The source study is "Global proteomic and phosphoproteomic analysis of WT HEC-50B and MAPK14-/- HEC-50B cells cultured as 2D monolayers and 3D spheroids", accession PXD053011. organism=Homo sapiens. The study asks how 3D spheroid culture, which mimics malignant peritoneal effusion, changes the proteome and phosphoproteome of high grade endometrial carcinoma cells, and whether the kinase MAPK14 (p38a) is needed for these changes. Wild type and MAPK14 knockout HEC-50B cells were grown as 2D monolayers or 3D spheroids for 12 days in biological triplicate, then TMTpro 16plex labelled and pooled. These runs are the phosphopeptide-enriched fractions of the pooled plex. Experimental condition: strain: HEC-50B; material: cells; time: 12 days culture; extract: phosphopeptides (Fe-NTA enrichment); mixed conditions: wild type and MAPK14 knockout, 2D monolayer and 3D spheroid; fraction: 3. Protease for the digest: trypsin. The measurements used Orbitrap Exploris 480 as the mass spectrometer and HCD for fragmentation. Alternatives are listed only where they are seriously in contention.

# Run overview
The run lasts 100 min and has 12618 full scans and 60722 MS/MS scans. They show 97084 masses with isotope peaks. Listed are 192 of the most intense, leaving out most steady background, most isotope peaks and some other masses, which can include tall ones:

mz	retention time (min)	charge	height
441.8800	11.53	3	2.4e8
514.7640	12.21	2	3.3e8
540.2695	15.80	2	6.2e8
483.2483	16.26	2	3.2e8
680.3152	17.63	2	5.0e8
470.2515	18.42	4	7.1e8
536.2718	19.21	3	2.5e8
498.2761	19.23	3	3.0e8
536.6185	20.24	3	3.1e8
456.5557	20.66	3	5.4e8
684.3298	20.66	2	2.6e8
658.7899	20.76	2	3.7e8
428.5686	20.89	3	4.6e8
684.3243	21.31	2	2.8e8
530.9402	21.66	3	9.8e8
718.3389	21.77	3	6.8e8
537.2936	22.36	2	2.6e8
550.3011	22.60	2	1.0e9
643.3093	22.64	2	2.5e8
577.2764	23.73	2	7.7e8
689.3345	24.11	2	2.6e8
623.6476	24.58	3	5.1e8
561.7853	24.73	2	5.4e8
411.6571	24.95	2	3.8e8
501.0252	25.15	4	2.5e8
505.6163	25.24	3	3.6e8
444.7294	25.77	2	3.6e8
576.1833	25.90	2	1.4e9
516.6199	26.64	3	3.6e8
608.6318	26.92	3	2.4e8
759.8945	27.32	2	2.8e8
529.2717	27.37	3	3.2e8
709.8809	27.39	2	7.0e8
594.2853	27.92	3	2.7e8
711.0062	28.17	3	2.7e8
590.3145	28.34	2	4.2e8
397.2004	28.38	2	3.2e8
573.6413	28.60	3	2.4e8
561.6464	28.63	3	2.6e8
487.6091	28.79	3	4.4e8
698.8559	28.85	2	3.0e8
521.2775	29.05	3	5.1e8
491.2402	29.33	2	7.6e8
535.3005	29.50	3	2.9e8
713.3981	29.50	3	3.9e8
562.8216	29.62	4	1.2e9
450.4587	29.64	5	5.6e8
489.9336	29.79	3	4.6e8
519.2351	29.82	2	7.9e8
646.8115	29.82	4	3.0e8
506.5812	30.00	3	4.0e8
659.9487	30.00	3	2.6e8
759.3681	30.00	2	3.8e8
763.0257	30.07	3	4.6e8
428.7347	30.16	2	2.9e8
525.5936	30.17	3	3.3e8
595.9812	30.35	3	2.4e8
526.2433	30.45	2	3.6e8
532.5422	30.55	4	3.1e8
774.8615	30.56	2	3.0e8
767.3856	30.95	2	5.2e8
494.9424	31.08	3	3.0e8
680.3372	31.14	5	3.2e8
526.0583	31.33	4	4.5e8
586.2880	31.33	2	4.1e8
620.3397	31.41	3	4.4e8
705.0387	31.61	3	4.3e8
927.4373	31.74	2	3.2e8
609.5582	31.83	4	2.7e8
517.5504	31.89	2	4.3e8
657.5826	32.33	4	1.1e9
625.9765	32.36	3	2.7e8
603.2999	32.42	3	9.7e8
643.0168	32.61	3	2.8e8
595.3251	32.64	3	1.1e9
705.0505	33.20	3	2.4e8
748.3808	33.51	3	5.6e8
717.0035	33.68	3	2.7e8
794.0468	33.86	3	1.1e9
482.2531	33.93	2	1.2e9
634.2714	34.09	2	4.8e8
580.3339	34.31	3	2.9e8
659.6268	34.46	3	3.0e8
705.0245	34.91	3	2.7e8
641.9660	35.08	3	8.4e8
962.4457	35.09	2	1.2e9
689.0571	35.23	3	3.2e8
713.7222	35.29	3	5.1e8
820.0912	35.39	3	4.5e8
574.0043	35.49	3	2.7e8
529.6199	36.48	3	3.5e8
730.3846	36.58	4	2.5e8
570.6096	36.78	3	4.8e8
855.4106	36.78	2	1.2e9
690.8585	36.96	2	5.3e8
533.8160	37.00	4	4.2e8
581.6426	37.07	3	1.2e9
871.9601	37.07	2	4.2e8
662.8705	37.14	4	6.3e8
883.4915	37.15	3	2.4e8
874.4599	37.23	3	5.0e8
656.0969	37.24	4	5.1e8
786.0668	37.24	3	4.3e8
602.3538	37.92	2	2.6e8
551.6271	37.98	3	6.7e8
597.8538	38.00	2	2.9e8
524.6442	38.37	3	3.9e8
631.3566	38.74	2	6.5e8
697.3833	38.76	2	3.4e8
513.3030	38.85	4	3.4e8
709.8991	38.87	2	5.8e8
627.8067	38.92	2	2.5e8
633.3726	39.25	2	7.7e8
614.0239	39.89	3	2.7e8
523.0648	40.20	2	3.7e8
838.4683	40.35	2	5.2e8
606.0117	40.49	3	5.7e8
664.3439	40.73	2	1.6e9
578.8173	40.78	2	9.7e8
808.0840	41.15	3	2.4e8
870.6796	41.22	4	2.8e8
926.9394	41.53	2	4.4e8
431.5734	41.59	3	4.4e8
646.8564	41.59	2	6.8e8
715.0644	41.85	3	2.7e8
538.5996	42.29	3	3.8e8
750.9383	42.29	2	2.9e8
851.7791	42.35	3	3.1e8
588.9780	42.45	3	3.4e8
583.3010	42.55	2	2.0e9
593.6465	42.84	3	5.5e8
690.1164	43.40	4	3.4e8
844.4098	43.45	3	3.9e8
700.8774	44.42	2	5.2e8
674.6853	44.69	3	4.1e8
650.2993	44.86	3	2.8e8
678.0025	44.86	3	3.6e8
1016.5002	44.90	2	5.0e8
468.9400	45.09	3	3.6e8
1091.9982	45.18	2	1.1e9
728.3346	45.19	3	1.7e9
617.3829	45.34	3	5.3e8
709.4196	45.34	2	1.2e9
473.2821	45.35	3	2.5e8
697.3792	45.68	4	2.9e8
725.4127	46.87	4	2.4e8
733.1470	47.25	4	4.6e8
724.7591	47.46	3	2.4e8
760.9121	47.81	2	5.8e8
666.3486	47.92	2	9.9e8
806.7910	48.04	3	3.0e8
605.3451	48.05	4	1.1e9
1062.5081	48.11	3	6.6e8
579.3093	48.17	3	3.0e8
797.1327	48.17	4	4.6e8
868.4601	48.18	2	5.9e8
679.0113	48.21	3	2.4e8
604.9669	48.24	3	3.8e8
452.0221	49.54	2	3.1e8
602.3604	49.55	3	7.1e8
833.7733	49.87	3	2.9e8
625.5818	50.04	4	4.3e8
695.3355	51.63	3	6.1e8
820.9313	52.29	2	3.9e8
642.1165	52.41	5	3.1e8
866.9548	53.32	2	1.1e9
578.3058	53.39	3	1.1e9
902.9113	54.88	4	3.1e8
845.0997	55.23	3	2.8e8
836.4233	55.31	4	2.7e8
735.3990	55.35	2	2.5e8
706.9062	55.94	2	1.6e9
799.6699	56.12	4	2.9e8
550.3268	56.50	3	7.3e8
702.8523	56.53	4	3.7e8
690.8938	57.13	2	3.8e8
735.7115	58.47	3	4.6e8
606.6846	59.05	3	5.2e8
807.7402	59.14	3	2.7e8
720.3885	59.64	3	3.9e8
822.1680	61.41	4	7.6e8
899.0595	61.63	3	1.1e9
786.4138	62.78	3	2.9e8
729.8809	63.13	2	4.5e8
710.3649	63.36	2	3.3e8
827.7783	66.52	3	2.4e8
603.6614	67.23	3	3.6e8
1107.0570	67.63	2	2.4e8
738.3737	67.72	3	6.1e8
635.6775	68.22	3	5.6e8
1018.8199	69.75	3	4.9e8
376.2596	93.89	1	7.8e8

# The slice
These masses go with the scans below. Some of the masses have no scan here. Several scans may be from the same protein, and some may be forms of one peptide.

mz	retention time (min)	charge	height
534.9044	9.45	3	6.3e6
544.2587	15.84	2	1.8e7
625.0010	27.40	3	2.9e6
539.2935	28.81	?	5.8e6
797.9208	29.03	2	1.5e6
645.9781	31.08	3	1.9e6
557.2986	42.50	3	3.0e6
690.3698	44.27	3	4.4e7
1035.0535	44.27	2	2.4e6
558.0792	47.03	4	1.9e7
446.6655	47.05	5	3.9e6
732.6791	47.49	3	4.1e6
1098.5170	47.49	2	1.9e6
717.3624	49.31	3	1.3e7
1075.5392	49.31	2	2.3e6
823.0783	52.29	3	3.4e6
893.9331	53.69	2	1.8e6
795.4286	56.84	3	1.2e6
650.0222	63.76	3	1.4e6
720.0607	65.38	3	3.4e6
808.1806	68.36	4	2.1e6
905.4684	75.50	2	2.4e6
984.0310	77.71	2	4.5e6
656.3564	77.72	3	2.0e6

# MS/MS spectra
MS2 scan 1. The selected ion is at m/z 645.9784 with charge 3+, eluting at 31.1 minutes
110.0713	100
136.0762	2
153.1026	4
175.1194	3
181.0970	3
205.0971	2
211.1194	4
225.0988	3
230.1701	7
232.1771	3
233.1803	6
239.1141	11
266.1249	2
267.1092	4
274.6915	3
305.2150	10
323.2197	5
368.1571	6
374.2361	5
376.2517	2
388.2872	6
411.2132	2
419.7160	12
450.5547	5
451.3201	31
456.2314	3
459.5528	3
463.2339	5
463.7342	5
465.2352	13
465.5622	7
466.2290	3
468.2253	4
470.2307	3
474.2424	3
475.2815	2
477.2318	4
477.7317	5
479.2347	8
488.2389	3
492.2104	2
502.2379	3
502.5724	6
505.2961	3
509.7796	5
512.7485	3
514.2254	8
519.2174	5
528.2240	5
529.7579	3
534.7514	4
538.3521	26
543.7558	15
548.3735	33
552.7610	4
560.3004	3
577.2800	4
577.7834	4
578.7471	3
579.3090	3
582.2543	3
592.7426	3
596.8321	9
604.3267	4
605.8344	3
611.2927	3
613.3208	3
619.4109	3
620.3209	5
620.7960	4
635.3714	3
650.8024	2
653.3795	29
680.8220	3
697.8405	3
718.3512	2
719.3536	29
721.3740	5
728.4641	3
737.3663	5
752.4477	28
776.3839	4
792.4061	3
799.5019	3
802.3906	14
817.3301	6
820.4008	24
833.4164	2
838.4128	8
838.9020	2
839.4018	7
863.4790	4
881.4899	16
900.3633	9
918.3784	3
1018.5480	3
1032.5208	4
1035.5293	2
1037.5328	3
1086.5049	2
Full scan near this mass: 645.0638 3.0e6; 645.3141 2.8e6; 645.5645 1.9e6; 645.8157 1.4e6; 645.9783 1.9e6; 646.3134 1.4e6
First choice: [+304.2071]-S[+79.9663]TEDTHEVDSK[+304.2071]
Probability: 0.90
Lower-ranked matches: [+304.2071]-ST[+79.9663]EDTHEVDSK[+304.2071] - 0.05
Localization is not certain.
From: Transient receptor potential cation channel subfamily M member 7 (TRPM7, Q96QT4)
Annotation (top candidate): 110.0713 (imm(H)), 211.1194 (int TH-CO), 239.1141 (int TH), 267.1092 (int HE), 305.2150 (whole tag), 368.1571 (int THE), 451.3201 (y1), 475.2815 (b2-H3PO4), 479.2347 (b6-H3PO4^2), 509.7796 (y6^2), 519.2174 (b6-H2O^2), 528.2240 (b6^2), 538.3521 (y2), 543.7558 (b7-H3PO4^2), 560.3004 (y7^2), 592.7426 (b7^2), 604.3267 (b3-H3PO4), 613.3208 (precursor-H3PO4^3), 635.3714 (y3-H2O), 650.8024 (b9-H3PO4^2), 653.3795 (y3), 719.3536 (b4-H3PO4), 752.4477 (y4), 817.3301 (b4), 820.4008 (b5-H3PO4), 863.4790 (y5-H2O), 881.4899 (y5), 900.3633 (b5-H2O), 918.3784 (b5), 1018.5480 (y6), 1086.5049 (b7-H3PO4)

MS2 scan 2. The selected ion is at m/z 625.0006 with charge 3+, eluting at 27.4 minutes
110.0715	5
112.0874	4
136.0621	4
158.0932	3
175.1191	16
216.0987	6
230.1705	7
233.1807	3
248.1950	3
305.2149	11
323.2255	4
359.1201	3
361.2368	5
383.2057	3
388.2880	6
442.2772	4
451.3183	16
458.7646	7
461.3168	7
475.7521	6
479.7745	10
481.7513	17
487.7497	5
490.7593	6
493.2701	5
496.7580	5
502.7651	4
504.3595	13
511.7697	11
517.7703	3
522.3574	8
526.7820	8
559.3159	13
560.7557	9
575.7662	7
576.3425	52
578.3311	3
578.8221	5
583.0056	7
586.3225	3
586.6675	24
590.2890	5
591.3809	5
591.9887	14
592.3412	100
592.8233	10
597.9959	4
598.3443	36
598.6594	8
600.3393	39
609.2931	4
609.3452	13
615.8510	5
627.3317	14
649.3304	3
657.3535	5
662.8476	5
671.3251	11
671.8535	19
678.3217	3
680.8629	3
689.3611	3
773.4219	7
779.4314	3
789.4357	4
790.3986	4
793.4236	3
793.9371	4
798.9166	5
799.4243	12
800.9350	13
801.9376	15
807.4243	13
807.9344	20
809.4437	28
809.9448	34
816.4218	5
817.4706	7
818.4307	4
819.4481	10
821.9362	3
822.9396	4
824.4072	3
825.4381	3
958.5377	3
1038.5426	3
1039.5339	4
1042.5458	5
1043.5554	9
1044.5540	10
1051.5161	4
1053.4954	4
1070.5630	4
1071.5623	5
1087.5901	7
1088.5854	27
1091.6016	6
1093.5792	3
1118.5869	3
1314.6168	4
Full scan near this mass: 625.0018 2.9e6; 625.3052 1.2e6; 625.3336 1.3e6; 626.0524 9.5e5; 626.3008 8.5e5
First choice: [+304.2071]-RDPERPES[+79.9663]AK[+304.2071]
Probability: 0.99
Lower-ranked matches: n/a
From: Trinucleotide repeat-containing gene 18 protein (TNRC18, O15417)
Annotation: 112.0874 (imm(R-NH3)), 305.2149 (whole tag), 383.2057 (int PER), 451.3183 (y1), 461.3168 (b1), 479.7745 (b5^2), 522.3574 (y2), 559.3159 (b2-NH3), 576.3425 (b2), 591.3809 (y3-H3PO4), 592.3412 (precursor-H3PO4^3), 592.8233 (b7^2), 600.3393 (y8-H3PO4^2), 627.3317 (b8-H3PO4^2), 649.3304 (y8^2), 662.8476 (b9-H3PO4^2), 689.3611 (y3), 817.4706 (y5-H3PO4), 958.5377 (b5), 1071.5623 (y6)

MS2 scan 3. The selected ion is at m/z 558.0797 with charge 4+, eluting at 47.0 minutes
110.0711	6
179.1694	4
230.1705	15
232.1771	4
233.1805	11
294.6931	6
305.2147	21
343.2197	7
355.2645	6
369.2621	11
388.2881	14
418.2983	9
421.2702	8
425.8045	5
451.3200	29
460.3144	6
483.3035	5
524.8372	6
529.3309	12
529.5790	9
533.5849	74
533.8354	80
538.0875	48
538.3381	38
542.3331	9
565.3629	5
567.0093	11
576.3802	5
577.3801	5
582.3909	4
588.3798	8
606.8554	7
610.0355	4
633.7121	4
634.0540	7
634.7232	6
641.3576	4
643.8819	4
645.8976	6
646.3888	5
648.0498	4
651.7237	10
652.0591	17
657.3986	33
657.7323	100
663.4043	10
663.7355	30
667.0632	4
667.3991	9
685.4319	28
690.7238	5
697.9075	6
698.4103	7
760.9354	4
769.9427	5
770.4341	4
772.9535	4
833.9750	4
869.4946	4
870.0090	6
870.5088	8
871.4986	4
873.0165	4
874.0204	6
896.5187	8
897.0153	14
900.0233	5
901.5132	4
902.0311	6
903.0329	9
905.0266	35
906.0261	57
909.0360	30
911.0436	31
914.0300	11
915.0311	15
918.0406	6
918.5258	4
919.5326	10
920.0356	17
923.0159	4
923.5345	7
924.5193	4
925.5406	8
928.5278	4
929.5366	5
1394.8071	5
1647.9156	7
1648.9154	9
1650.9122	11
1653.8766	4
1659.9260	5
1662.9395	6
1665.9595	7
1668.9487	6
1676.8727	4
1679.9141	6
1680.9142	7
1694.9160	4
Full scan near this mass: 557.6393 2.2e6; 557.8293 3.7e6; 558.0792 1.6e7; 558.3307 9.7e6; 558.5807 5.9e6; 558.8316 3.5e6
First choice: [+304.2071]-K[+304.2071]LS[+79.9663]ELERPHK[+304.2071]
Probability: 0.99
Lower-ranked matches: n/a
From: Elongin-A (ELOA, Q14241)
Annotation: 110.0711 (imm(H)), 294.6931 (y2^2), 305.2147 (whole tag), 343.2197 (y3^2), 369.2621 (b1^2), 421.2702 (y4^2), 425.8045 (b2^2), 451.3200 (y1), 460.3144 (b3-H3PO4^2), 524.8372 (b4-H3PO4^2), 533.5849 (precursor-H3PO4^4), 533.8354 (precursor-H3PO4^4 13C), 542.3331 (y6^2), 588.3798 (y2), 606.8554 (y7^2), 645.8976 (b6-H3PO4^2), 685.4319 (y3), 697.9075 (y9-H3PO4^2), 698.4103 (y9-H3PO4^2 13C), 1394.8071 (y9-H3PO4)

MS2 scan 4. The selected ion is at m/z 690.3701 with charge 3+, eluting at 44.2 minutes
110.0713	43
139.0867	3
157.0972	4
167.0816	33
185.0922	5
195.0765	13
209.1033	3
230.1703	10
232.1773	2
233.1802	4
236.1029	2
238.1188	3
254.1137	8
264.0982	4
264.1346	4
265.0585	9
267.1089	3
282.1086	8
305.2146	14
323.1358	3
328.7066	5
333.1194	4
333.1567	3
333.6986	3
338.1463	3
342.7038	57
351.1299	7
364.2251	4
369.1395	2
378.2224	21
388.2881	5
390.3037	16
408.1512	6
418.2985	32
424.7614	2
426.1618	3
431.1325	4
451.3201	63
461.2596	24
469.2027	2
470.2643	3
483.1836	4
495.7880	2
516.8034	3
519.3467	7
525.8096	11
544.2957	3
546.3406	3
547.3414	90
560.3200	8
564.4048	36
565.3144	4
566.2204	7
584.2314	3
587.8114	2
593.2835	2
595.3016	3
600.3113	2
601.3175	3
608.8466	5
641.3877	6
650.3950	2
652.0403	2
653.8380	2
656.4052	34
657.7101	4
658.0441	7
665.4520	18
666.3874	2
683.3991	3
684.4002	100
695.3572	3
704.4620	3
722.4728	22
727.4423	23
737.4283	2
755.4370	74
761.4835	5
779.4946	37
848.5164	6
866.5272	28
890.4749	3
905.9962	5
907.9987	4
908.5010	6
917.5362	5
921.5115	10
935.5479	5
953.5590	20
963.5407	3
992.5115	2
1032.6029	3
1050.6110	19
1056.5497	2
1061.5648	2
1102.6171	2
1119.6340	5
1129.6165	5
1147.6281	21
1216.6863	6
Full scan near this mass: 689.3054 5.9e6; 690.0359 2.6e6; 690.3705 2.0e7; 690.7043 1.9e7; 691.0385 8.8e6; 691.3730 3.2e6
First choice: [+304.2071]-IEHAPS[+79.9663]PSSGGTLK[+304.2071]
Probability: 0.99
Lower-ranked matches: n/a
From: Cyclin-dependent kinase 13 (CDK13, Q14004)
Annotation: 110.0713 (imm(H)), 157.0972 (int PS-CO), 167.0816 (int PS-H2O), 185.0922 (int PS), 209.1033 (int HA), 265.0585 (int PS[+79.9663]), 267.1089 (int EH), 305.2146 (whole tag), 333.6986 (b3-H2O^2), 338.1463 (int EHA), 342.7038 (b3^2), 378.2224 (b4^2), 390.3037 (a1), 418.2985 (b1), 424.7614 (y6-H2O^2), 451.3201 (y1), 461.2596 (b6-H3PO4^2), 516.8034 (y8-H2O^2), 519.3467 (a2), 525.8096 (y8^2), 547.3414 (b2), 560.3200 (y9-H3PO4^2), 564.4048 (y2), 593.2835 (b8-H2O^2), 608.8466 (y10-H3PO4^2), 653.8380 (b11-H3PO4^2), 656.4052 (a3), 657.7101 (precursor-H3PO4^3), 658.0441 (precursor-H3PO4^3 13C), 665.4520 (y3), 666.3874 (b3-H2O), 684.4002 (b3), 704.4620 (y4-H2O), 722.4728 (y4), 727.4423 (a4), 737.4283 (b4-H2O), 755.4370 (b4), 761.4835 (y5-H2O), 779.4946 (y5), 848.5164 (y6-H2O), 866.5272 (y6), 921.5115 (b6-H3PO4), 935.5479 (y7-H2O), 953.5590 (y7), 1032.6029 (y8-H2O), 1050.6110 (y8), 1119.6340 (y9-H3PO4), 1216.6863 (y10-H3PO4)

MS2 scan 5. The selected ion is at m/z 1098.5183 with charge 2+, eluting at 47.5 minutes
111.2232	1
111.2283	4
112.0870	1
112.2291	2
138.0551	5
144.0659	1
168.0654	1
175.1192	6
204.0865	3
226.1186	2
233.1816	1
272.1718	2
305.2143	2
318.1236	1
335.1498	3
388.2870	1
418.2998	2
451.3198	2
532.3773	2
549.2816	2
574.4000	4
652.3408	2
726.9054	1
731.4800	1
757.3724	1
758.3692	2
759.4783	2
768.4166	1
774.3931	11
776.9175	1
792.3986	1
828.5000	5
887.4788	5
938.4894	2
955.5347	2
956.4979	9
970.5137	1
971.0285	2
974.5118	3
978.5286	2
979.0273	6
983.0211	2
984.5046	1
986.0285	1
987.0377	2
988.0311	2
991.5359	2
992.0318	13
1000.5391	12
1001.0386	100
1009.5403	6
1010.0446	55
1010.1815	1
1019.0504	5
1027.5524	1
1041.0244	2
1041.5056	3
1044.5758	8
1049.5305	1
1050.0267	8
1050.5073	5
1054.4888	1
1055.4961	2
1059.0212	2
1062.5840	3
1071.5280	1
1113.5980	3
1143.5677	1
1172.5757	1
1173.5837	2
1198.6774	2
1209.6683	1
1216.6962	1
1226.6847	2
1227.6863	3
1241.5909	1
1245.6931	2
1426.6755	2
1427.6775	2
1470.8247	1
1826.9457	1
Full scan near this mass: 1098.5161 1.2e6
First choice: [+304.2071]-LRGQS[+79.9663]TDS[+79.9663]LPQTIC[+57.0215]R
Probability: 0.98
Lower-ranked matches: n/a
From: FERM domain-containing protein 6 (FRMD6, Q96NE9)
Annotation: 112.0870 (imm(R-NH3)), 175.1192 (y1), 305.2143 (whole tag), 318.1236 (y2-NH3), 335.1498 (y2), 418.2998 (b1), 549.2816 (y4), 574.4000 (b2), 731.4800 (a4), 757.3724 (y6-NH3), 759.4783 (b4), 774.3931 (y6), 828.5000 (b5-H3PO4), 887.4788 (y7), 956.4979 (y8-H3PO4), 1044.5758 (b7-H3PO4), 1049.5305 (precursor-H3PO4^2), 1071.5280 (y9-H3PO4), 1172.5757 (y10-H3PO4), 1173.5837 (y10-H3PO4 13C)

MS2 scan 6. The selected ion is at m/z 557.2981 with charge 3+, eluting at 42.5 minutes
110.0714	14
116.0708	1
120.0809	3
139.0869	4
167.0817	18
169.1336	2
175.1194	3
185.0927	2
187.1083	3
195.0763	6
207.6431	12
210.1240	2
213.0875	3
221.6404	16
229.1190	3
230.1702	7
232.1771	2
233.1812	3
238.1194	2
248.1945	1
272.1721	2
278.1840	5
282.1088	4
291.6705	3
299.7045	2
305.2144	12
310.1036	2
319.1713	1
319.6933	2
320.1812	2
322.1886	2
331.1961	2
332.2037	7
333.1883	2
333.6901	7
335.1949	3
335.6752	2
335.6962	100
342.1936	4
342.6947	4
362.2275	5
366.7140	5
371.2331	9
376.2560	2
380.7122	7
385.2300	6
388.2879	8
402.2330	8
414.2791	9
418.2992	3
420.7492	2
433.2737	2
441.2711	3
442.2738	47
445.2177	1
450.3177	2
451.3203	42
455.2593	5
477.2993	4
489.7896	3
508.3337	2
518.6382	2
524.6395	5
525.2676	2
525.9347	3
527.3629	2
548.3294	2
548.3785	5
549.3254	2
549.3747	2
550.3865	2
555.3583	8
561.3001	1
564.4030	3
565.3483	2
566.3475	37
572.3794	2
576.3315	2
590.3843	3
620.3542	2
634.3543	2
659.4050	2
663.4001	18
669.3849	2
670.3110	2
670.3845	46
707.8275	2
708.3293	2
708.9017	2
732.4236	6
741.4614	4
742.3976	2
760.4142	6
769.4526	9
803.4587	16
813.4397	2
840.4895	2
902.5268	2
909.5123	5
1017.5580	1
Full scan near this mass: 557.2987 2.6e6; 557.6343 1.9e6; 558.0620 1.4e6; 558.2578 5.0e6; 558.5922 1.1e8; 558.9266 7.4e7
First choice: [+304.2071]-HLDVAS[+79.9663]PDK[+304.2071]
Probability: 0.99
Lower-ranked matches: n/a
From: Lethal(3)malignant brain tumor-like protein 2 (L3MBTL2, Q969R5)
Annotation: 110.0714 (imm(H)), 185.0927 (int PD-CO), 213.0875 (int PD), 221.6404 (b1^2), 229.1190 (int LD), 278.1840 (b2^2), 305.2144 (whole tag), 332.2037 (y3^2), 335.6962 (b3^2), 366.7140 (y4-H3PO4^2), 385.2300 (b4^2), 402.2330 (y5-H3PO4^2), 414.2791 (a1), 420.7492 (b5^2), 442.2738 (b1), 451.3203 (y1), 455.2593 (b6-H3PO4^2), 524.6395 (precursor-H3PO4^3), 527.3629 (a2), 549.3254 (y2-NH3), 555.3583 (b2), 561.3001 (b8-H3PO4^2), 566.3475 (y2), 663.4001 (y3), 670.3845 (b3), 732.4236 (y4-H3PO4), 741.4614 (a4), 769.4526 (b4), 803.4587 (y5-H3PO4), 840.4895 (b5), 902.5268 (y6-H3PO4), 909.5123 (b6-H3PO4), 1017.5580 (y7-H3PO4)

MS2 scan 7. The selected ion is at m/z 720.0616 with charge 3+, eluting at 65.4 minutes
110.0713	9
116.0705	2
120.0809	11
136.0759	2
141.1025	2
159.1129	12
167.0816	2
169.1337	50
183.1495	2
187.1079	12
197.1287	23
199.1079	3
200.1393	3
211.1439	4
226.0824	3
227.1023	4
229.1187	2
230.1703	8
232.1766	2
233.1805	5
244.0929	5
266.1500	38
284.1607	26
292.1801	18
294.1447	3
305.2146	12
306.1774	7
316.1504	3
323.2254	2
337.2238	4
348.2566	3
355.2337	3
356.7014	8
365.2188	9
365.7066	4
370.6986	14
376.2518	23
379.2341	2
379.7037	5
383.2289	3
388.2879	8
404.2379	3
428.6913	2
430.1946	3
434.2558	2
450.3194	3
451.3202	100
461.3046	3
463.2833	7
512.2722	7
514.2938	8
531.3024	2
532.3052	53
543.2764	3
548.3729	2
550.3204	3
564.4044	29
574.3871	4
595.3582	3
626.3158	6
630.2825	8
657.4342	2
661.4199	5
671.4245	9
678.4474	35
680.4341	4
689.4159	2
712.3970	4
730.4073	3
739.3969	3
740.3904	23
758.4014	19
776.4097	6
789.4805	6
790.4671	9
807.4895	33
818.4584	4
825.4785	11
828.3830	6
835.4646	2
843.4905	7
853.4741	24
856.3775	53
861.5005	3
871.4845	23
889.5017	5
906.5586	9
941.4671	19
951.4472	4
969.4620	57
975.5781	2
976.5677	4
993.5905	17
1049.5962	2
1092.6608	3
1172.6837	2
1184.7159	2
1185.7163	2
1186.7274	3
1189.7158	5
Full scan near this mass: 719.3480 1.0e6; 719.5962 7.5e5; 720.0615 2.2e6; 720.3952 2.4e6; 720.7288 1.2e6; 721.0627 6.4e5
First choice: [+304.2071]-ASS[+79.9663]PELPVSVENIK[+304.2071]
Probability: 0.99
Lower-ranked matches: n/a
From: Lethal(3)malignant brain tumor-like protein 2 (L3MBTL2, Q969R5)
Annotation: 159.1129 (int VS-CO), 169.1337 (int PV-CO), 183.1495 (int LP-CO), 187.1079 (int VS), 197.1287 (int PV), 199.1079 (int PE-CO), 211.1439 (int LP), 226.0824 (int EN-H2O), 227.1023 (int PE), 229.1187 (int VE), 244.0929 (int EN), 266.1500 (int PVS-H2O), 284.1607 (int PVS), 305.2146 (whole tag), 316.1504 (int SVE), 348.2566 (a1), 376.2518 (b1), 383.2289 (int PVSV), 430.1946 (int SVEN), 451.3202 (y1), 463.2833 (b2), 512.2722 (int PVSVE), 532.3052 (b3-H3PO4), 564.4044 (y2), 595.3582 (y8^2), 626.3158 (int PVSVEN), 630.2825 (b3), 661.4199 (y3-NH3), 678.4474 (y3), 758.4014 (b5-H3PO4), 789.4805 (y4-H2O), 790.4671 (y4-NH3), 807.4895 (y4), 828.3830 (a5), 856.3775 (b5), 871.4845 (b6-H3PO4), 906.5586 (y5), 941.4671 (a6), 951.4472 (b6-H2O), 969.4620 (b6), 975.5781 (y6-H2O), 976.5677 (y6-NH3), 993.5905 (y6), 1092.6608 (y7), 1172.6837 (y8-NH3), 1189.7158 (y8)

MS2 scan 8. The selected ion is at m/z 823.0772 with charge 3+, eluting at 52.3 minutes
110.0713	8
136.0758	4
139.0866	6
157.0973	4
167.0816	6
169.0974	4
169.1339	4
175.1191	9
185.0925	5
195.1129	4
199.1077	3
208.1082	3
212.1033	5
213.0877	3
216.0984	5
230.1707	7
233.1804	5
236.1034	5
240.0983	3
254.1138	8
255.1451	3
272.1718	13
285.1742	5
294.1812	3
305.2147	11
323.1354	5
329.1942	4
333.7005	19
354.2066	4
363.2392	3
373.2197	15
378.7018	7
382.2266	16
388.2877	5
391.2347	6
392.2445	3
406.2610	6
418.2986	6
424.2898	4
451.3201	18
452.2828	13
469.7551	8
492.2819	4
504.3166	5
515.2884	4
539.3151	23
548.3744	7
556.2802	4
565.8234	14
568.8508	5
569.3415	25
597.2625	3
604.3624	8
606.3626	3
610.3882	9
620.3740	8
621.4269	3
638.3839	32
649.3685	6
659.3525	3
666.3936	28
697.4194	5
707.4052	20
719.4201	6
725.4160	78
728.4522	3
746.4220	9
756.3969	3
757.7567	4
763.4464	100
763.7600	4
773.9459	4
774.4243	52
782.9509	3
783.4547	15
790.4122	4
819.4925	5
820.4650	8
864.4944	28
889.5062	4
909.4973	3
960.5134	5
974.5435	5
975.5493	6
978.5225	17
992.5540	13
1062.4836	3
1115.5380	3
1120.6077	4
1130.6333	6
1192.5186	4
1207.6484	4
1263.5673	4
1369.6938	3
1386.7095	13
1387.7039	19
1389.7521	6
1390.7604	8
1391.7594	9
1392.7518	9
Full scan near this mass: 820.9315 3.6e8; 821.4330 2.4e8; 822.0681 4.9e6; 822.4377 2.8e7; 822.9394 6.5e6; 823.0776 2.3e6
First choice: [+304.2071]-FSVSPSS[+79.9663]PSSQQTPPPVTPR
Probability: 0.80
Lower-ranked matches: [+304.2071]-FSVSPSSPS[+79.9663]SQQTPPPVTPR - 0.10
Localization is not certain.
From: Dedicator of cytokinesis protein 1 (DOCK1, Q14185)
Annotation (top candidate): 157.0973 (int SP-CO), 167.0816 (int SP-H2O), 175.1191 (y1), 185.0925 (int SP), 195.1129 (int PP), 199.1077 (int TP), 216.0984 (int SQ), 255.1451 (y2-NH3), 272.1718 (y2), 285.1742 (y5^2), 294.1812 (int PPV), 305.2147 (whole tag), 333.7005 (y6^2), 373.2197 (y3), 382.2266 (y7^2), 391.2347 (int PPPV), 424.2898 (a1), 452.2828 (b1), 492.2819 (int PPPVT), 539.3151 (b2), 569.3415 (y5), 610.3882 (a3), 620.3740 (b3-H2O), 638.3839 (b3), 649.3685 (y6-NH3), 666.3936 (y6), 697.4194 (a4), 707.4052 (b4-H2O), 725.4160 (b4), 746.4220 (y7-NH3), 763.4464 (y7), 790.4122 (precursor-H3PO4^3), 864.4944 (y8), 909.4973 (b6), 974.5435 (y9-H2O), 978.5225 (b7-H3PO4), 992.5540 (y9), 1120.6077 (y10), 1207.6484 (y11)

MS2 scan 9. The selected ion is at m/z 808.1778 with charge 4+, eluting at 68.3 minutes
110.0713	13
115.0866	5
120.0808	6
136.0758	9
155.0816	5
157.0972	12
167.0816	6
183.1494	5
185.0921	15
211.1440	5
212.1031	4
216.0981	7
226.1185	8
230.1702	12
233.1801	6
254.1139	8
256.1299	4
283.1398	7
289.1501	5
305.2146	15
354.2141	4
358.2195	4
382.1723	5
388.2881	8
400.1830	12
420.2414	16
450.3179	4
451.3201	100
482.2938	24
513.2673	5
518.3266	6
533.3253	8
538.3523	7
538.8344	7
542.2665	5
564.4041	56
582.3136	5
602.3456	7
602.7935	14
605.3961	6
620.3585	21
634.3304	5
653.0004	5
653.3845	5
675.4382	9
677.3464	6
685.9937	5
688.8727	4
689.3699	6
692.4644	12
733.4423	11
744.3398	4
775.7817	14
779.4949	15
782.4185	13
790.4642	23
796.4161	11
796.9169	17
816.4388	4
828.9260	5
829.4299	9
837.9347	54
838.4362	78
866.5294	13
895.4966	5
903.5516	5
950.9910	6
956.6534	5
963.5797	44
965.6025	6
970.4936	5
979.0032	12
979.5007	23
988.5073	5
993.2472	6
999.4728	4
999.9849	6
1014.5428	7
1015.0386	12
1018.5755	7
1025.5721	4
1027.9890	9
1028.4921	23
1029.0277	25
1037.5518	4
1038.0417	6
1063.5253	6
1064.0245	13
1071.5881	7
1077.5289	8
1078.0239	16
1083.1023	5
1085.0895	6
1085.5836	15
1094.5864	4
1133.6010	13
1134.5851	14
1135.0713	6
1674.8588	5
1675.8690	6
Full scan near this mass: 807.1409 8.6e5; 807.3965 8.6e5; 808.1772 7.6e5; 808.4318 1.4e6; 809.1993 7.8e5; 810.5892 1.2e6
First choice: [+304.2071]-DLSLGLDDSRTNT[+79.9663]PQGVLPSSQLK[+304.2071]
Probability: 0.95
Lower-ranked matches: n/a
From: Cyclin-dependent kinase 13 (CDK13, Q14004)
Annotation: 157.0972 (int GV), 167.0816 (int PS-H2O), 183.1494 (int LP-CO), 185.0921 (int PS), 211.1440 (int LP), 216.0981 (int TN), 226.1185 (int PQ), 283.1398 (int PQG), 305.2146 (whole tag), 400.1830 (int PSSQ), 420.2414 (b1), 451.3201 (y1), 482.2938 (y6^2), 513.2673 (int PSSQL), 533.3253 (b2), 538.8344 (y7^2), 564.4041 (y2), 602.3456 (b3-H2O), 620.3585 (b3), 675.4382 (y3-NH3), 688.8727 (b10^2), 689.3699 (b10^2 13C), 692.4644 (y3), 733.4423 (b4), 779.4949 (y4), 790.4642 (b5), 796.4161 (b12^2), 796.9169 (b12^2 13C), 837.9347 (b13-H3PO4^2), 838.4362 (b13-H3PO4^2 13C), 866.5294 (y5), 903.5516 (b6), 963.5797 (y6), 979.0032 (b16-H3PO4^2), 979.5007 (b16-H3PO4^2 13C), 999.4728 (b15^2), 1018.5755 (b7), 1027.9890 (b16^2), 1077.5289 (b17^2), 1078.0239 (b17^2 13C), 1133.6010 (b8), 1674.8588 (b13-H3PO4), 1675.8690 (b13-H3PO4 13C)

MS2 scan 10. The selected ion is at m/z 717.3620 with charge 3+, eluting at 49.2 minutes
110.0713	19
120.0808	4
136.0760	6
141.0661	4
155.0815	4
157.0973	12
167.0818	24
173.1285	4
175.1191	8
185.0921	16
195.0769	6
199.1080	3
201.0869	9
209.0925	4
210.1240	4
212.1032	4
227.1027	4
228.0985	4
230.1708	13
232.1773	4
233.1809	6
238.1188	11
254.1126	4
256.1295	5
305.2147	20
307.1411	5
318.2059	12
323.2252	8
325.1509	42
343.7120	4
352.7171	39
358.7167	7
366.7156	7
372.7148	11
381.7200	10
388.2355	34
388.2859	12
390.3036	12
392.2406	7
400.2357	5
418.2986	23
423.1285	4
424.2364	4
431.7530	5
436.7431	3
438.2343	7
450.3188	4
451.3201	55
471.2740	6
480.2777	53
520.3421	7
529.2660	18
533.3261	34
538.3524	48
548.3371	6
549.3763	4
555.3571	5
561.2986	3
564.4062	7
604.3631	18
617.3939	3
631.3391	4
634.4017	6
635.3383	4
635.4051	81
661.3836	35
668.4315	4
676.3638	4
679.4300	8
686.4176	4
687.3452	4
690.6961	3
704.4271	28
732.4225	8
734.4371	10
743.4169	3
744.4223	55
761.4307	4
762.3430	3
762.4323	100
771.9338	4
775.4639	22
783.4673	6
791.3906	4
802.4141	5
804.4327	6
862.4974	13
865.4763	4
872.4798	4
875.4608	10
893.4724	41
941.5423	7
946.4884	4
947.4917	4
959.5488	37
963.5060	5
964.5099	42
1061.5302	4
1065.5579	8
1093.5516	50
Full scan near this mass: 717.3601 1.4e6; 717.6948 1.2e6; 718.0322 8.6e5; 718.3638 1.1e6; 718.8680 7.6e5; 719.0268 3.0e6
First choice: [+304.2071]-IDAGTMAEPSAS[+79.9663]PSK[+304.2071]
Probability: 0.99
Lower-ranked matches: n/a
From: Uncharacterized protein C9orf40 (C9orf40, Q8IXQ3)
Annotation: 157.0973 (int PS-CO), 167.0818 (int PS-H2O), 185.0921 (int PS), 199.1080 (int EP-CO), 201.0869 (int AE), 209.0925 (int EP-H2O), 227.1027 (int EP), 238.1188 (int PSA-H2O), 256.1295 (int PSA), 305.2147 (whole tag), 318.2059 (y3^2), 352.7171 (y4-H3PO4^2), 388.2355 (y5-H3PO4^2), 390.3036 (a1), 418.2986 (b1), 423.1285 (int PSAS[+79.9663]), 431.7530 (y6-H3PO4^2), 451.3201 (y1), 480.2777 (y7-H3PO4^2), 520.3421 (y2-H2O), 529.2660 (y7^2), 533.3261 (b2), 538.3524 (y2), 604.3631 (b3), 617.3939 (y3-H2O), 635.4051 (y3), 661.3836 (b4), 704.4271 (y4-H3PO4), 734.4371 (a5), 744.4223 (b5-H2O), 762.4323 (b5), 775.4639 (y5-H3PO4), 862.4974 (y6-H3PO4), 865.4763 (a6), 875.4608 (b6-H2O), 893.4724 (b6), 959.5488 (y7-H3PO4), 964.5099 (b7), 1065.5579 (a8), 1093.5516 (b8)

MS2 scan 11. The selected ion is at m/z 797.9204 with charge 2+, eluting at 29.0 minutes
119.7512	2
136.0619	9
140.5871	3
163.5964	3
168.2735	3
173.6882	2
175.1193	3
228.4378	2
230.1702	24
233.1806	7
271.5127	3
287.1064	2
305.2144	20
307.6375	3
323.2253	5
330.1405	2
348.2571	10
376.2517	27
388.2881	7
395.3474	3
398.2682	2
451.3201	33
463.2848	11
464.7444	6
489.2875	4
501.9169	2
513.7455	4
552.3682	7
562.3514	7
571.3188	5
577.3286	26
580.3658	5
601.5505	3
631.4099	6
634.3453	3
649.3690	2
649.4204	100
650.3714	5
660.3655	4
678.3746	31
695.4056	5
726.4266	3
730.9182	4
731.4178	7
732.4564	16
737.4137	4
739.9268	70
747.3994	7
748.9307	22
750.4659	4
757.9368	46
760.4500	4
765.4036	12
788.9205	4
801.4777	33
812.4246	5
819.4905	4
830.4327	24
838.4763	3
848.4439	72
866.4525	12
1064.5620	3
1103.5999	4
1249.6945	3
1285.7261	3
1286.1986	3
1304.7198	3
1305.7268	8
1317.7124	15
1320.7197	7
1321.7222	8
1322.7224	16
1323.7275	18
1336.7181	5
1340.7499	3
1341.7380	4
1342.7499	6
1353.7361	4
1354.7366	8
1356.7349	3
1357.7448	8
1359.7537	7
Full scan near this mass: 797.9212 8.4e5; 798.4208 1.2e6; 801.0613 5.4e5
First choice: [+304.2071]-ASNTST[+79.9663]PTK[+304.2071]
Probability: 0.98
Lower-ranked matches: n/a
From: Cyclin-dependent kinase 13 (CDK13, Q14004)
Annotation: 305.2144 (whole tag), 348.2571 (a1), 376.2517 (b1), 451.3201 (y1), 463.2848 (b2), 552.3682 (y2), 577.3286 (b3), 631.4099 (y3-H2O), 649.4204 (y3), 660.3655 (b4-H2O), 678.3746 (b4), 732.4564 (y4-H3PO4), 737.4137 (a5), 747.3994 (b5-H2O), 748.9307 (precursor-H3PO4^2), 765.4036 (b5), 788.9205 (precursor-H2O^2), 812.4246 (y4-H2O), 819.4905 (y5-H3PO4), 830.4327 (y4), 848.4439 (b6-H3PO4)

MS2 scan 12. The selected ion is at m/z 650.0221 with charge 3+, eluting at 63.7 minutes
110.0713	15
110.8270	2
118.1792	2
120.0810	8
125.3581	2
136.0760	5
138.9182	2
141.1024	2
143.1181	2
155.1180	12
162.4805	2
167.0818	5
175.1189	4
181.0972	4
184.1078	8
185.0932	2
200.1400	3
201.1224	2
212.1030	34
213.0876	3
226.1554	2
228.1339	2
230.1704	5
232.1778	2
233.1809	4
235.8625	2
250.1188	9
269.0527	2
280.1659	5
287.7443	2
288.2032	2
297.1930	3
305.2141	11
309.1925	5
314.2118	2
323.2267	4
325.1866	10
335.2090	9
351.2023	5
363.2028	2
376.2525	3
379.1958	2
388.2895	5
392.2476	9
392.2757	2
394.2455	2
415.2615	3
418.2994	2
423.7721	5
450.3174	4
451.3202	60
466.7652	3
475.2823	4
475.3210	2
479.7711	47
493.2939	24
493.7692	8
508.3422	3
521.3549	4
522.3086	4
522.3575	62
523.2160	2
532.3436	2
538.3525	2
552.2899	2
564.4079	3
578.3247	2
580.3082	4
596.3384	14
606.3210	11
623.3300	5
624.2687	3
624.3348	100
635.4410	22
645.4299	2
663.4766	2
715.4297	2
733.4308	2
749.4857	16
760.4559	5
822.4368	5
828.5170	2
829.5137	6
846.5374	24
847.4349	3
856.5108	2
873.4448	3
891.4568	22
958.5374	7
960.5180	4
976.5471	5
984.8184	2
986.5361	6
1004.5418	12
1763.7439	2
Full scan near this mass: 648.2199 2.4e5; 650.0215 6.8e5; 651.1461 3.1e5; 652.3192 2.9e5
First choice: [+304.2071]-STMPTS[+79.9663]LPNLAK[+304.2071]
Probability: 0.98
Lower-ranked matches: n/a
From: Neurogenic locus notch homolog protein 2 (NOTCH2, Q04721)
Annotation: 184.1078 (int PN-CO), 200.1400 (int NL-CO), 212.1030 (int PN), 228.1339 (int NL), 269.0527 (int TS[+79.9663]), 305.2141 (whole tag), 325.1866 (int LPN), 392.2476 (b1), 415.2615 (y5-NH3^2), 423.7721 (y5^2), 451.3202 (y1), 475.2823 (b2-H2O), 493.2939 (b2), 522.3575 (y2), 596.3384 (a3), 606.3210 (b3-H2O), 624.3348 (b3), 635.4410 (y3), 749.4857 (y4), 822.4368 (b5), 829.5137 (y5-NH3), 846.5374 (y5), 891.4568 (b6-H3PO4), 1004.5418 (b7-H3PO4)

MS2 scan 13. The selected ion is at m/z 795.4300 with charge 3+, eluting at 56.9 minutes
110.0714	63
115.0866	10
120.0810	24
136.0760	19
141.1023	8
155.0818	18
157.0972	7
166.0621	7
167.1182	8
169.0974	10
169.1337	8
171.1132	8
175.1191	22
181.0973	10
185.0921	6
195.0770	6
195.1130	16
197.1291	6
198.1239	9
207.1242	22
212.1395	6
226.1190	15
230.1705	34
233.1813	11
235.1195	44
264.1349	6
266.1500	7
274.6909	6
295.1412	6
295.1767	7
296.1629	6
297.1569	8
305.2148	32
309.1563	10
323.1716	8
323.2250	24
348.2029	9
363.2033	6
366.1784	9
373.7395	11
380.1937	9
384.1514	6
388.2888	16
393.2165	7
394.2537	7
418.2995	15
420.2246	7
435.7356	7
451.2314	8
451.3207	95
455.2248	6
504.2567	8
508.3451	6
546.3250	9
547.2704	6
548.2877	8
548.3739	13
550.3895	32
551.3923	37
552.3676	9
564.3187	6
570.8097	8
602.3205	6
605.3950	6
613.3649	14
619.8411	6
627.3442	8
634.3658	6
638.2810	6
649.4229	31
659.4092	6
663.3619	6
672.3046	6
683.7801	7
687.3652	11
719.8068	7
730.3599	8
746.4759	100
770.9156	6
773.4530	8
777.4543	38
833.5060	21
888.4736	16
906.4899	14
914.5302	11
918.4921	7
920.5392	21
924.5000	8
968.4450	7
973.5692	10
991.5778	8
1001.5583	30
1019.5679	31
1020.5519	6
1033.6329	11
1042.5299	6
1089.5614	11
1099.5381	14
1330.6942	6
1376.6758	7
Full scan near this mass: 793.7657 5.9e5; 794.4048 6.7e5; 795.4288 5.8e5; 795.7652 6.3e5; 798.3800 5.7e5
First choice: [+304.2071]-LGS[+79.9663]SSTSIPHLSSPPTK[+304.2071]
Probability: 0.35
Lower-ranked matches: [+304.2071]-LGSS[+79.9663]STSIPHLSSPPTK[+304.2071] - 0.30; [+304.2071]-LGSSS[+79.9663]TSIPHLSSPPTK[+304.2071] - 0.20; [+304.2071]-LGSSST[+79.9663]SIPHLSSPPTK[+304.2071] - 0.10
Localization is not certain.
From: Transient receptor potential cation channel subfamily M member 7 (TRPM7, Q96QT4)
Annotation (top candidate): 110.0714 (imm(H)), 296.1629 (int PPT), 305.2148 (whole tag), 348.2029 (int IPH), 373.7395 (y4^2), 418.2995 (b1), 451.3207 (y1), 552.3676 (y2), 627.3442 (b10-H3PO4^2), 634.3658 (y9^2), 649.4229 (y3), 746.4759 (y4), 770.9156 (b13-H3PO4^2), 833.5060 (y5), 906.4899 (b7-H3PO4), 918.4921 (b16-H3PO4^2), 920.5392 (y6), 1019.5679 (b8-H3PO4), 1033.6329 (y7), 1099.5381 (b8-H2O)

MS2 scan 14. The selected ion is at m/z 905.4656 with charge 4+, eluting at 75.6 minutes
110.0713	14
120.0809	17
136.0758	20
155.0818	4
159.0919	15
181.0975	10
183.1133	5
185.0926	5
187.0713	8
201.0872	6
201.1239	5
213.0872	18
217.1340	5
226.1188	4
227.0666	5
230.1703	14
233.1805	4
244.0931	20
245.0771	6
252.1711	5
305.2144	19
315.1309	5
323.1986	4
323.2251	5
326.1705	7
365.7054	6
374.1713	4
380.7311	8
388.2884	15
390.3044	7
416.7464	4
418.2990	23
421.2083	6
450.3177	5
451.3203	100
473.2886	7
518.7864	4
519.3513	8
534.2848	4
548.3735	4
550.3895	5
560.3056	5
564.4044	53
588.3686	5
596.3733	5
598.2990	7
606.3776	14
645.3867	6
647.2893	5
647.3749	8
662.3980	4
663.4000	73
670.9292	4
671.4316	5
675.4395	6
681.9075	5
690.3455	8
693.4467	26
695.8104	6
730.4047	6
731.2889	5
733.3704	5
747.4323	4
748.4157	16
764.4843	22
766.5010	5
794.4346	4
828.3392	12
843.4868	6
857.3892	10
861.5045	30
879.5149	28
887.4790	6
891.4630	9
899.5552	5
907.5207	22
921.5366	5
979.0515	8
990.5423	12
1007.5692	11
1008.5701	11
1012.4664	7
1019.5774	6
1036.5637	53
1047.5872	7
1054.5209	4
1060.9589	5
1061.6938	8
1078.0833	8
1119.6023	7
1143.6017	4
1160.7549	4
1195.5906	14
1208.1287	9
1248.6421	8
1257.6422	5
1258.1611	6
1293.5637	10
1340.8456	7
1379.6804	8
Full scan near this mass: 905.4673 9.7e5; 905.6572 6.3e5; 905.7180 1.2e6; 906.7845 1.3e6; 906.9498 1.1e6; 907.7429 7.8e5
First choice: [+304.2071]-ITSGPFEPDLYK[+304.2071]S[+79.9663]EMEVQDAELK[+304.2071]
Probability: 0.99
Lower-ranked matches: n/a
From: Proliferation-associated protein 2G4 (PA2G4, Q9UQ80)
Annotation: 120.0809 (imm(F)), 136.0758 (imm(Y)), 155.0818 (int GP), 185.0926 (int PD-CO), 187.0713 (int DA), 201.0872 (int AE), 213.0872 (int PD), 244.0931 (int QD), 305.2144 (whole tag), 315.1309 (int QDA), 326.1705 (int PDL), 374.1713 (int PFE), 390.3044 (a1), 418.2990 (b1), 451.3203 (y1), 519.3513 (b2), 564.4044 (y2), 588.3686 (b3-H2O), 596.3733 (int YK[+304.2071]), 606.3776 (b3), 645.3867 (b4-H2O), 663.4000 (b4), 675.4395 (y3-H2O), 693.4467 (y3), 764.4843 (y4), 861.5045 (y5-H2O), 879.5149 (y5), 907.5207 (b6), 921.5366 (int PDLYK[+304.2071]), 979.0515 (b12^2), 990.5423 (y6-NH3), 1007.5692 (y6), 1008.5701 (a7), 1036.5637 (b7), 1078.0833 (b14-H3PO4^2), 1143.6017 (b15-H3PO4^2), 1208.1287 (b16-H3PO4^2), 1248.6421 (b9)

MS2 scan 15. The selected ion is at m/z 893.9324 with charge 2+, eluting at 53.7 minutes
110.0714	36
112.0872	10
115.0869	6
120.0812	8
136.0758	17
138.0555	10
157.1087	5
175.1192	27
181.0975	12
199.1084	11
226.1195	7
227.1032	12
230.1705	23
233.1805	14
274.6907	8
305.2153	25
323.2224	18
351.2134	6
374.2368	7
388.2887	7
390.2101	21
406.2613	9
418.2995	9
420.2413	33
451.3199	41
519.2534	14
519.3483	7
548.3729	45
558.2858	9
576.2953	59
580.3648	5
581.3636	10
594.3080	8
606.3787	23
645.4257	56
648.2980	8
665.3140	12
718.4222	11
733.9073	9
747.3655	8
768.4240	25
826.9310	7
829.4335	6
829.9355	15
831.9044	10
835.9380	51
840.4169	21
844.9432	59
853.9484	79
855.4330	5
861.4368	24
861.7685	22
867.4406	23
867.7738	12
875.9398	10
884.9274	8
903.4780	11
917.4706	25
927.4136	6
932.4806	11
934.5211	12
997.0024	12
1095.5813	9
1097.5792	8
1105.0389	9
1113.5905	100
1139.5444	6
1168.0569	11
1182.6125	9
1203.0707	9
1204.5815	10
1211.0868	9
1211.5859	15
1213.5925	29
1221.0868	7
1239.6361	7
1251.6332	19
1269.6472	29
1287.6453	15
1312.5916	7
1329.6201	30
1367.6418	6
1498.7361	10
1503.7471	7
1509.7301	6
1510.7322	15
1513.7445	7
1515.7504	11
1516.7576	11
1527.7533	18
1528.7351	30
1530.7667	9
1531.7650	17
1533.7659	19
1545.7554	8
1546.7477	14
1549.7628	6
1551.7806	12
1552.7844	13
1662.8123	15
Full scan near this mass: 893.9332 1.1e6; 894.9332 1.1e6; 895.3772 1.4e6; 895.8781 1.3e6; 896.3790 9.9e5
First choice: [+304.2071]-DSS[+79.9663]PVGLVEEAGSR
Probability: 0.95
Lower-ranked matches: n/a
From: Sesquipedalian-2 (PHETA2, Q6ICB4)
Annotation: 112.0872 (imm(R-NH3)), 157.1087 (y1-H2O), 175.1192 (y1), 305.2153 (whole tag), 390.2101 (y4), 420.2413 (b1), 519.2534 (y5), 576.2953 (b3-H3PO4), 648.2980 (y6), 747.3655 (y7), 829.4335 (b6-H3PO4), 844.9432 (precursor-H3PO4^2), 884.9274 (precursor-H2O^2), 917.4706 (y9), 927.4136 (b6), 1095.5813 (y11-H2O), 1113.5905 (y11), 1182.6125 (y12-H3PO4), 1269.6472 (y13-H3PO4)

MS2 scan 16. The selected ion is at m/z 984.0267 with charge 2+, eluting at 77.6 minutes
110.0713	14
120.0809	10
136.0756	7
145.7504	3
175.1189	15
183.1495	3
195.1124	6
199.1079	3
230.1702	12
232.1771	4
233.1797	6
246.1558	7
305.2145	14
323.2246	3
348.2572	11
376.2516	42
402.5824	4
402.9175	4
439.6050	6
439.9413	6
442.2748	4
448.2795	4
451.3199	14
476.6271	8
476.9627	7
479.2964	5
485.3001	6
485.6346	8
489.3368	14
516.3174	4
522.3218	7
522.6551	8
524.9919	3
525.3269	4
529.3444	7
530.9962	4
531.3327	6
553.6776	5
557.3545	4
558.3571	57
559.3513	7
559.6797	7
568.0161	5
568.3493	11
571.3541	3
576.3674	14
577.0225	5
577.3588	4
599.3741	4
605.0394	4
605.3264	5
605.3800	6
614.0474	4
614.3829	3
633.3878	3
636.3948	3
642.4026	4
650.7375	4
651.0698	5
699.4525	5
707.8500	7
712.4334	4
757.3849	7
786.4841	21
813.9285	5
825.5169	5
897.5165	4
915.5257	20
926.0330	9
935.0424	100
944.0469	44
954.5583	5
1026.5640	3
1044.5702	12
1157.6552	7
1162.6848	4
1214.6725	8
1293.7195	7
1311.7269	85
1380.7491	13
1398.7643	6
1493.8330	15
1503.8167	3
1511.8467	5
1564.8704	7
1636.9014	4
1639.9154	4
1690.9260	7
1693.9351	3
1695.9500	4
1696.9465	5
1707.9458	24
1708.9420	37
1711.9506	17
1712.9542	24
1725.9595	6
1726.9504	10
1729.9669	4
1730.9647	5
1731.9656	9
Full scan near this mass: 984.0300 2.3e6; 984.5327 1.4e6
First choice: [+304.2071]-ALS[+79.9663]PGLEESGLGLLAR
Probability: 0.99
Lower-ranked matches: n/a
From: Trinucleotide repeat-containing gene 18 protein (TNRC18, O15417)
Annotation: 175.1189 (y1), 246.1558 (y2), 305.2145 (whole tag), 348.2572 (a1), 376.2516 (b1), 489.3368 (b2), 529.3444 (y5), 558.3571 (b3-H3PO4), 699.4525 (y7), 712.4334 (b5-H3PO4), 786.4841 (y8), 825.5169 (b6-H3PO4), 897.5165 (y9-H2O), 915.5257 (y9), 935.0424 (precursor-H3PO4^2), 954.5583 (b7-H3PO4), 1026.5640 (y10-H2O), 1044.5702 (y10), 1157.6552 (y11), 1214.6725 (y12), 1293.7195 (y13-H2O), 1311.7269 (y13), 1380.7491 (y14-H3PO4), 1493.8330 (y15-H3PO4)

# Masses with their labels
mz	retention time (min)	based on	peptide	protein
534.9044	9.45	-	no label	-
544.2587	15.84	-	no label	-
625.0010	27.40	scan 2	[+304.2071]-RDPERPES[+79.9663]AK[+304.2071]	TNRC18
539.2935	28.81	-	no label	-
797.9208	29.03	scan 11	[+304.2071]-ASNTST[+79.9663]PTK[+304.2071]	CDK13
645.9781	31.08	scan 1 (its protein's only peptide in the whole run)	[+304.2071]-S[+79.9663]TEDTHEVDSK[+304.2071] (site uncertain)	TRPM7 (rests on one peptide)
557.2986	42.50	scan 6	[+304.2071]-HLDVAS[+79.9663]PDK[+304.2071]	L3MBTL2
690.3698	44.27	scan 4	[+304.2071]-IEHAPS[+79.9663]PSSGGTLK[+304.2071]	CDK13
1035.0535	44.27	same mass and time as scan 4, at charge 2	[+304.2071]-IEHAPS[+79.9663]PSSGGTLK[+304.2071]	CDK13
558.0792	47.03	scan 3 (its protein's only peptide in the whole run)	[+304.2071]-K[+304.2071]LS[+79.9663]ELERPHK[+304.2071]	ELOA (rests on one peptide)
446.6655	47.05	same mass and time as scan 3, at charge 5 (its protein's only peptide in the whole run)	[+304.2071]-K[+304.2071]LS[+79.9663]ELERPHK[+304.2071]	ELOA (rests on one peptide)
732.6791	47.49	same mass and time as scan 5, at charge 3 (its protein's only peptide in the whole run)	[+304.2071]-LRGQS[+79.9663]TDS[+79.9663]LPQTIC[+57.0215]R	FRMD6 (rests on one peptide)
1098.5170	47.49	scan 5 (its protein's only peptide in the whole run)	[+304.2071]-LRGQS[+79.9663]TDS[+79.9663]LPQTIC[+57.0215]R	FRMD6 (rests on one peptide)
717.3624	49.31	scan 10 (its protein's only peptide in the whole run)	[+304.2071]-IDAGTMAEPSAS[+79.9663]PSK[+304.2071]	C9orf40 (rests on one peptide)
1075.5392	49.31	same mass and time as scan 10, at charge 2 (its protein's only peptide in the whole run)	[+304.2071]-IDAGTMAEPSAS[+79.9663]PSK[+304.2071]	C9orf40 (rests on one peptide)
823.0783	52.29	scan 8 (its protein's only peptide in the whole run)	[+304.2071]-FSVSPSS[+79.9663]PSSQQTPPPVTPR (site uncertain)	DOCK1 (rests on one peptide)
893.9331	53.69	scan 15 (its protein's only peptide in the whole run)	[+304.2071]-DSS[+79.9663]PVGLVEEAGSR	PHETA2 (rests on one peptide)
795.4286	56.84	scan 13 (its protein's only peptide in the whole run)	[+304.2071]-LGS[+79.9663]SSTSIPHLSSPPTK[+304.2071] (site uncertain)	TRPM7 (rests on one peptide)
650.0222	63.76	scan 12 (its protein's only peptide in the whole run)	[+304.2071]-STMPTS[+79.9663]LPNLAK[+304.2071]	NOTCH2 (rests on one peptide)
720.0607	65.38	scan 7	[+304.2071]-ASS[+79.9663]PELPVSVENIK[+304.2071]	L3MBTL2
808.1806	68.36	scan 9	[+304.2071]-DLSLGLDDSRTNT[+79.9663]PQGVLPSSQLK[+304.2071]	CDK13
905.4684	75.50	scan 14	[+304.2071]-ITSGPFEPDLYK[+304.2071]S[+79.9663]EMEVQDAELK[+304.2071]	PA2G4
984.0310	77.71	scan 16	[+304.2071]-ALS[+79.9663]PGLEESGLGLLAR	TNRC18
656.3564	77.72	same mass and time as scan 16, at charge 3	[+304.2071]-ALS[+79.9663]PGLEESGLGLLAR	TNRC18

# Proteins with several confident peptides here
- Scans 1 and 13: 2 peptides of Transient receptor potential cation channel subfamily M member 7 (TRPM7, Q96QT4). These scans cover residues 1384-1400 and 1504-1514 of its 1865 residues.
- Scans 2 and 16: 2 peptides of Trinucleotide repeat-containing gene 18 protein (TNRC18, O15417). These scans cover residues 653-662 and 1855-1870 of its 2968 residues.
- Scans 4, 9 and 11: 3 peptides of Cyclin-dependent kinase 13 (CDK13, Q14004). These scans cover residues 489-497, 520-533 and 1046-1069 of its 1512 residues.
- Scans 6 and 7: 2 peptides of Lethal(3)malignant brain tumor-like protein 2 (L3MBTL2, Q969R5). These scans cover residues 678-700 of its 705 residues.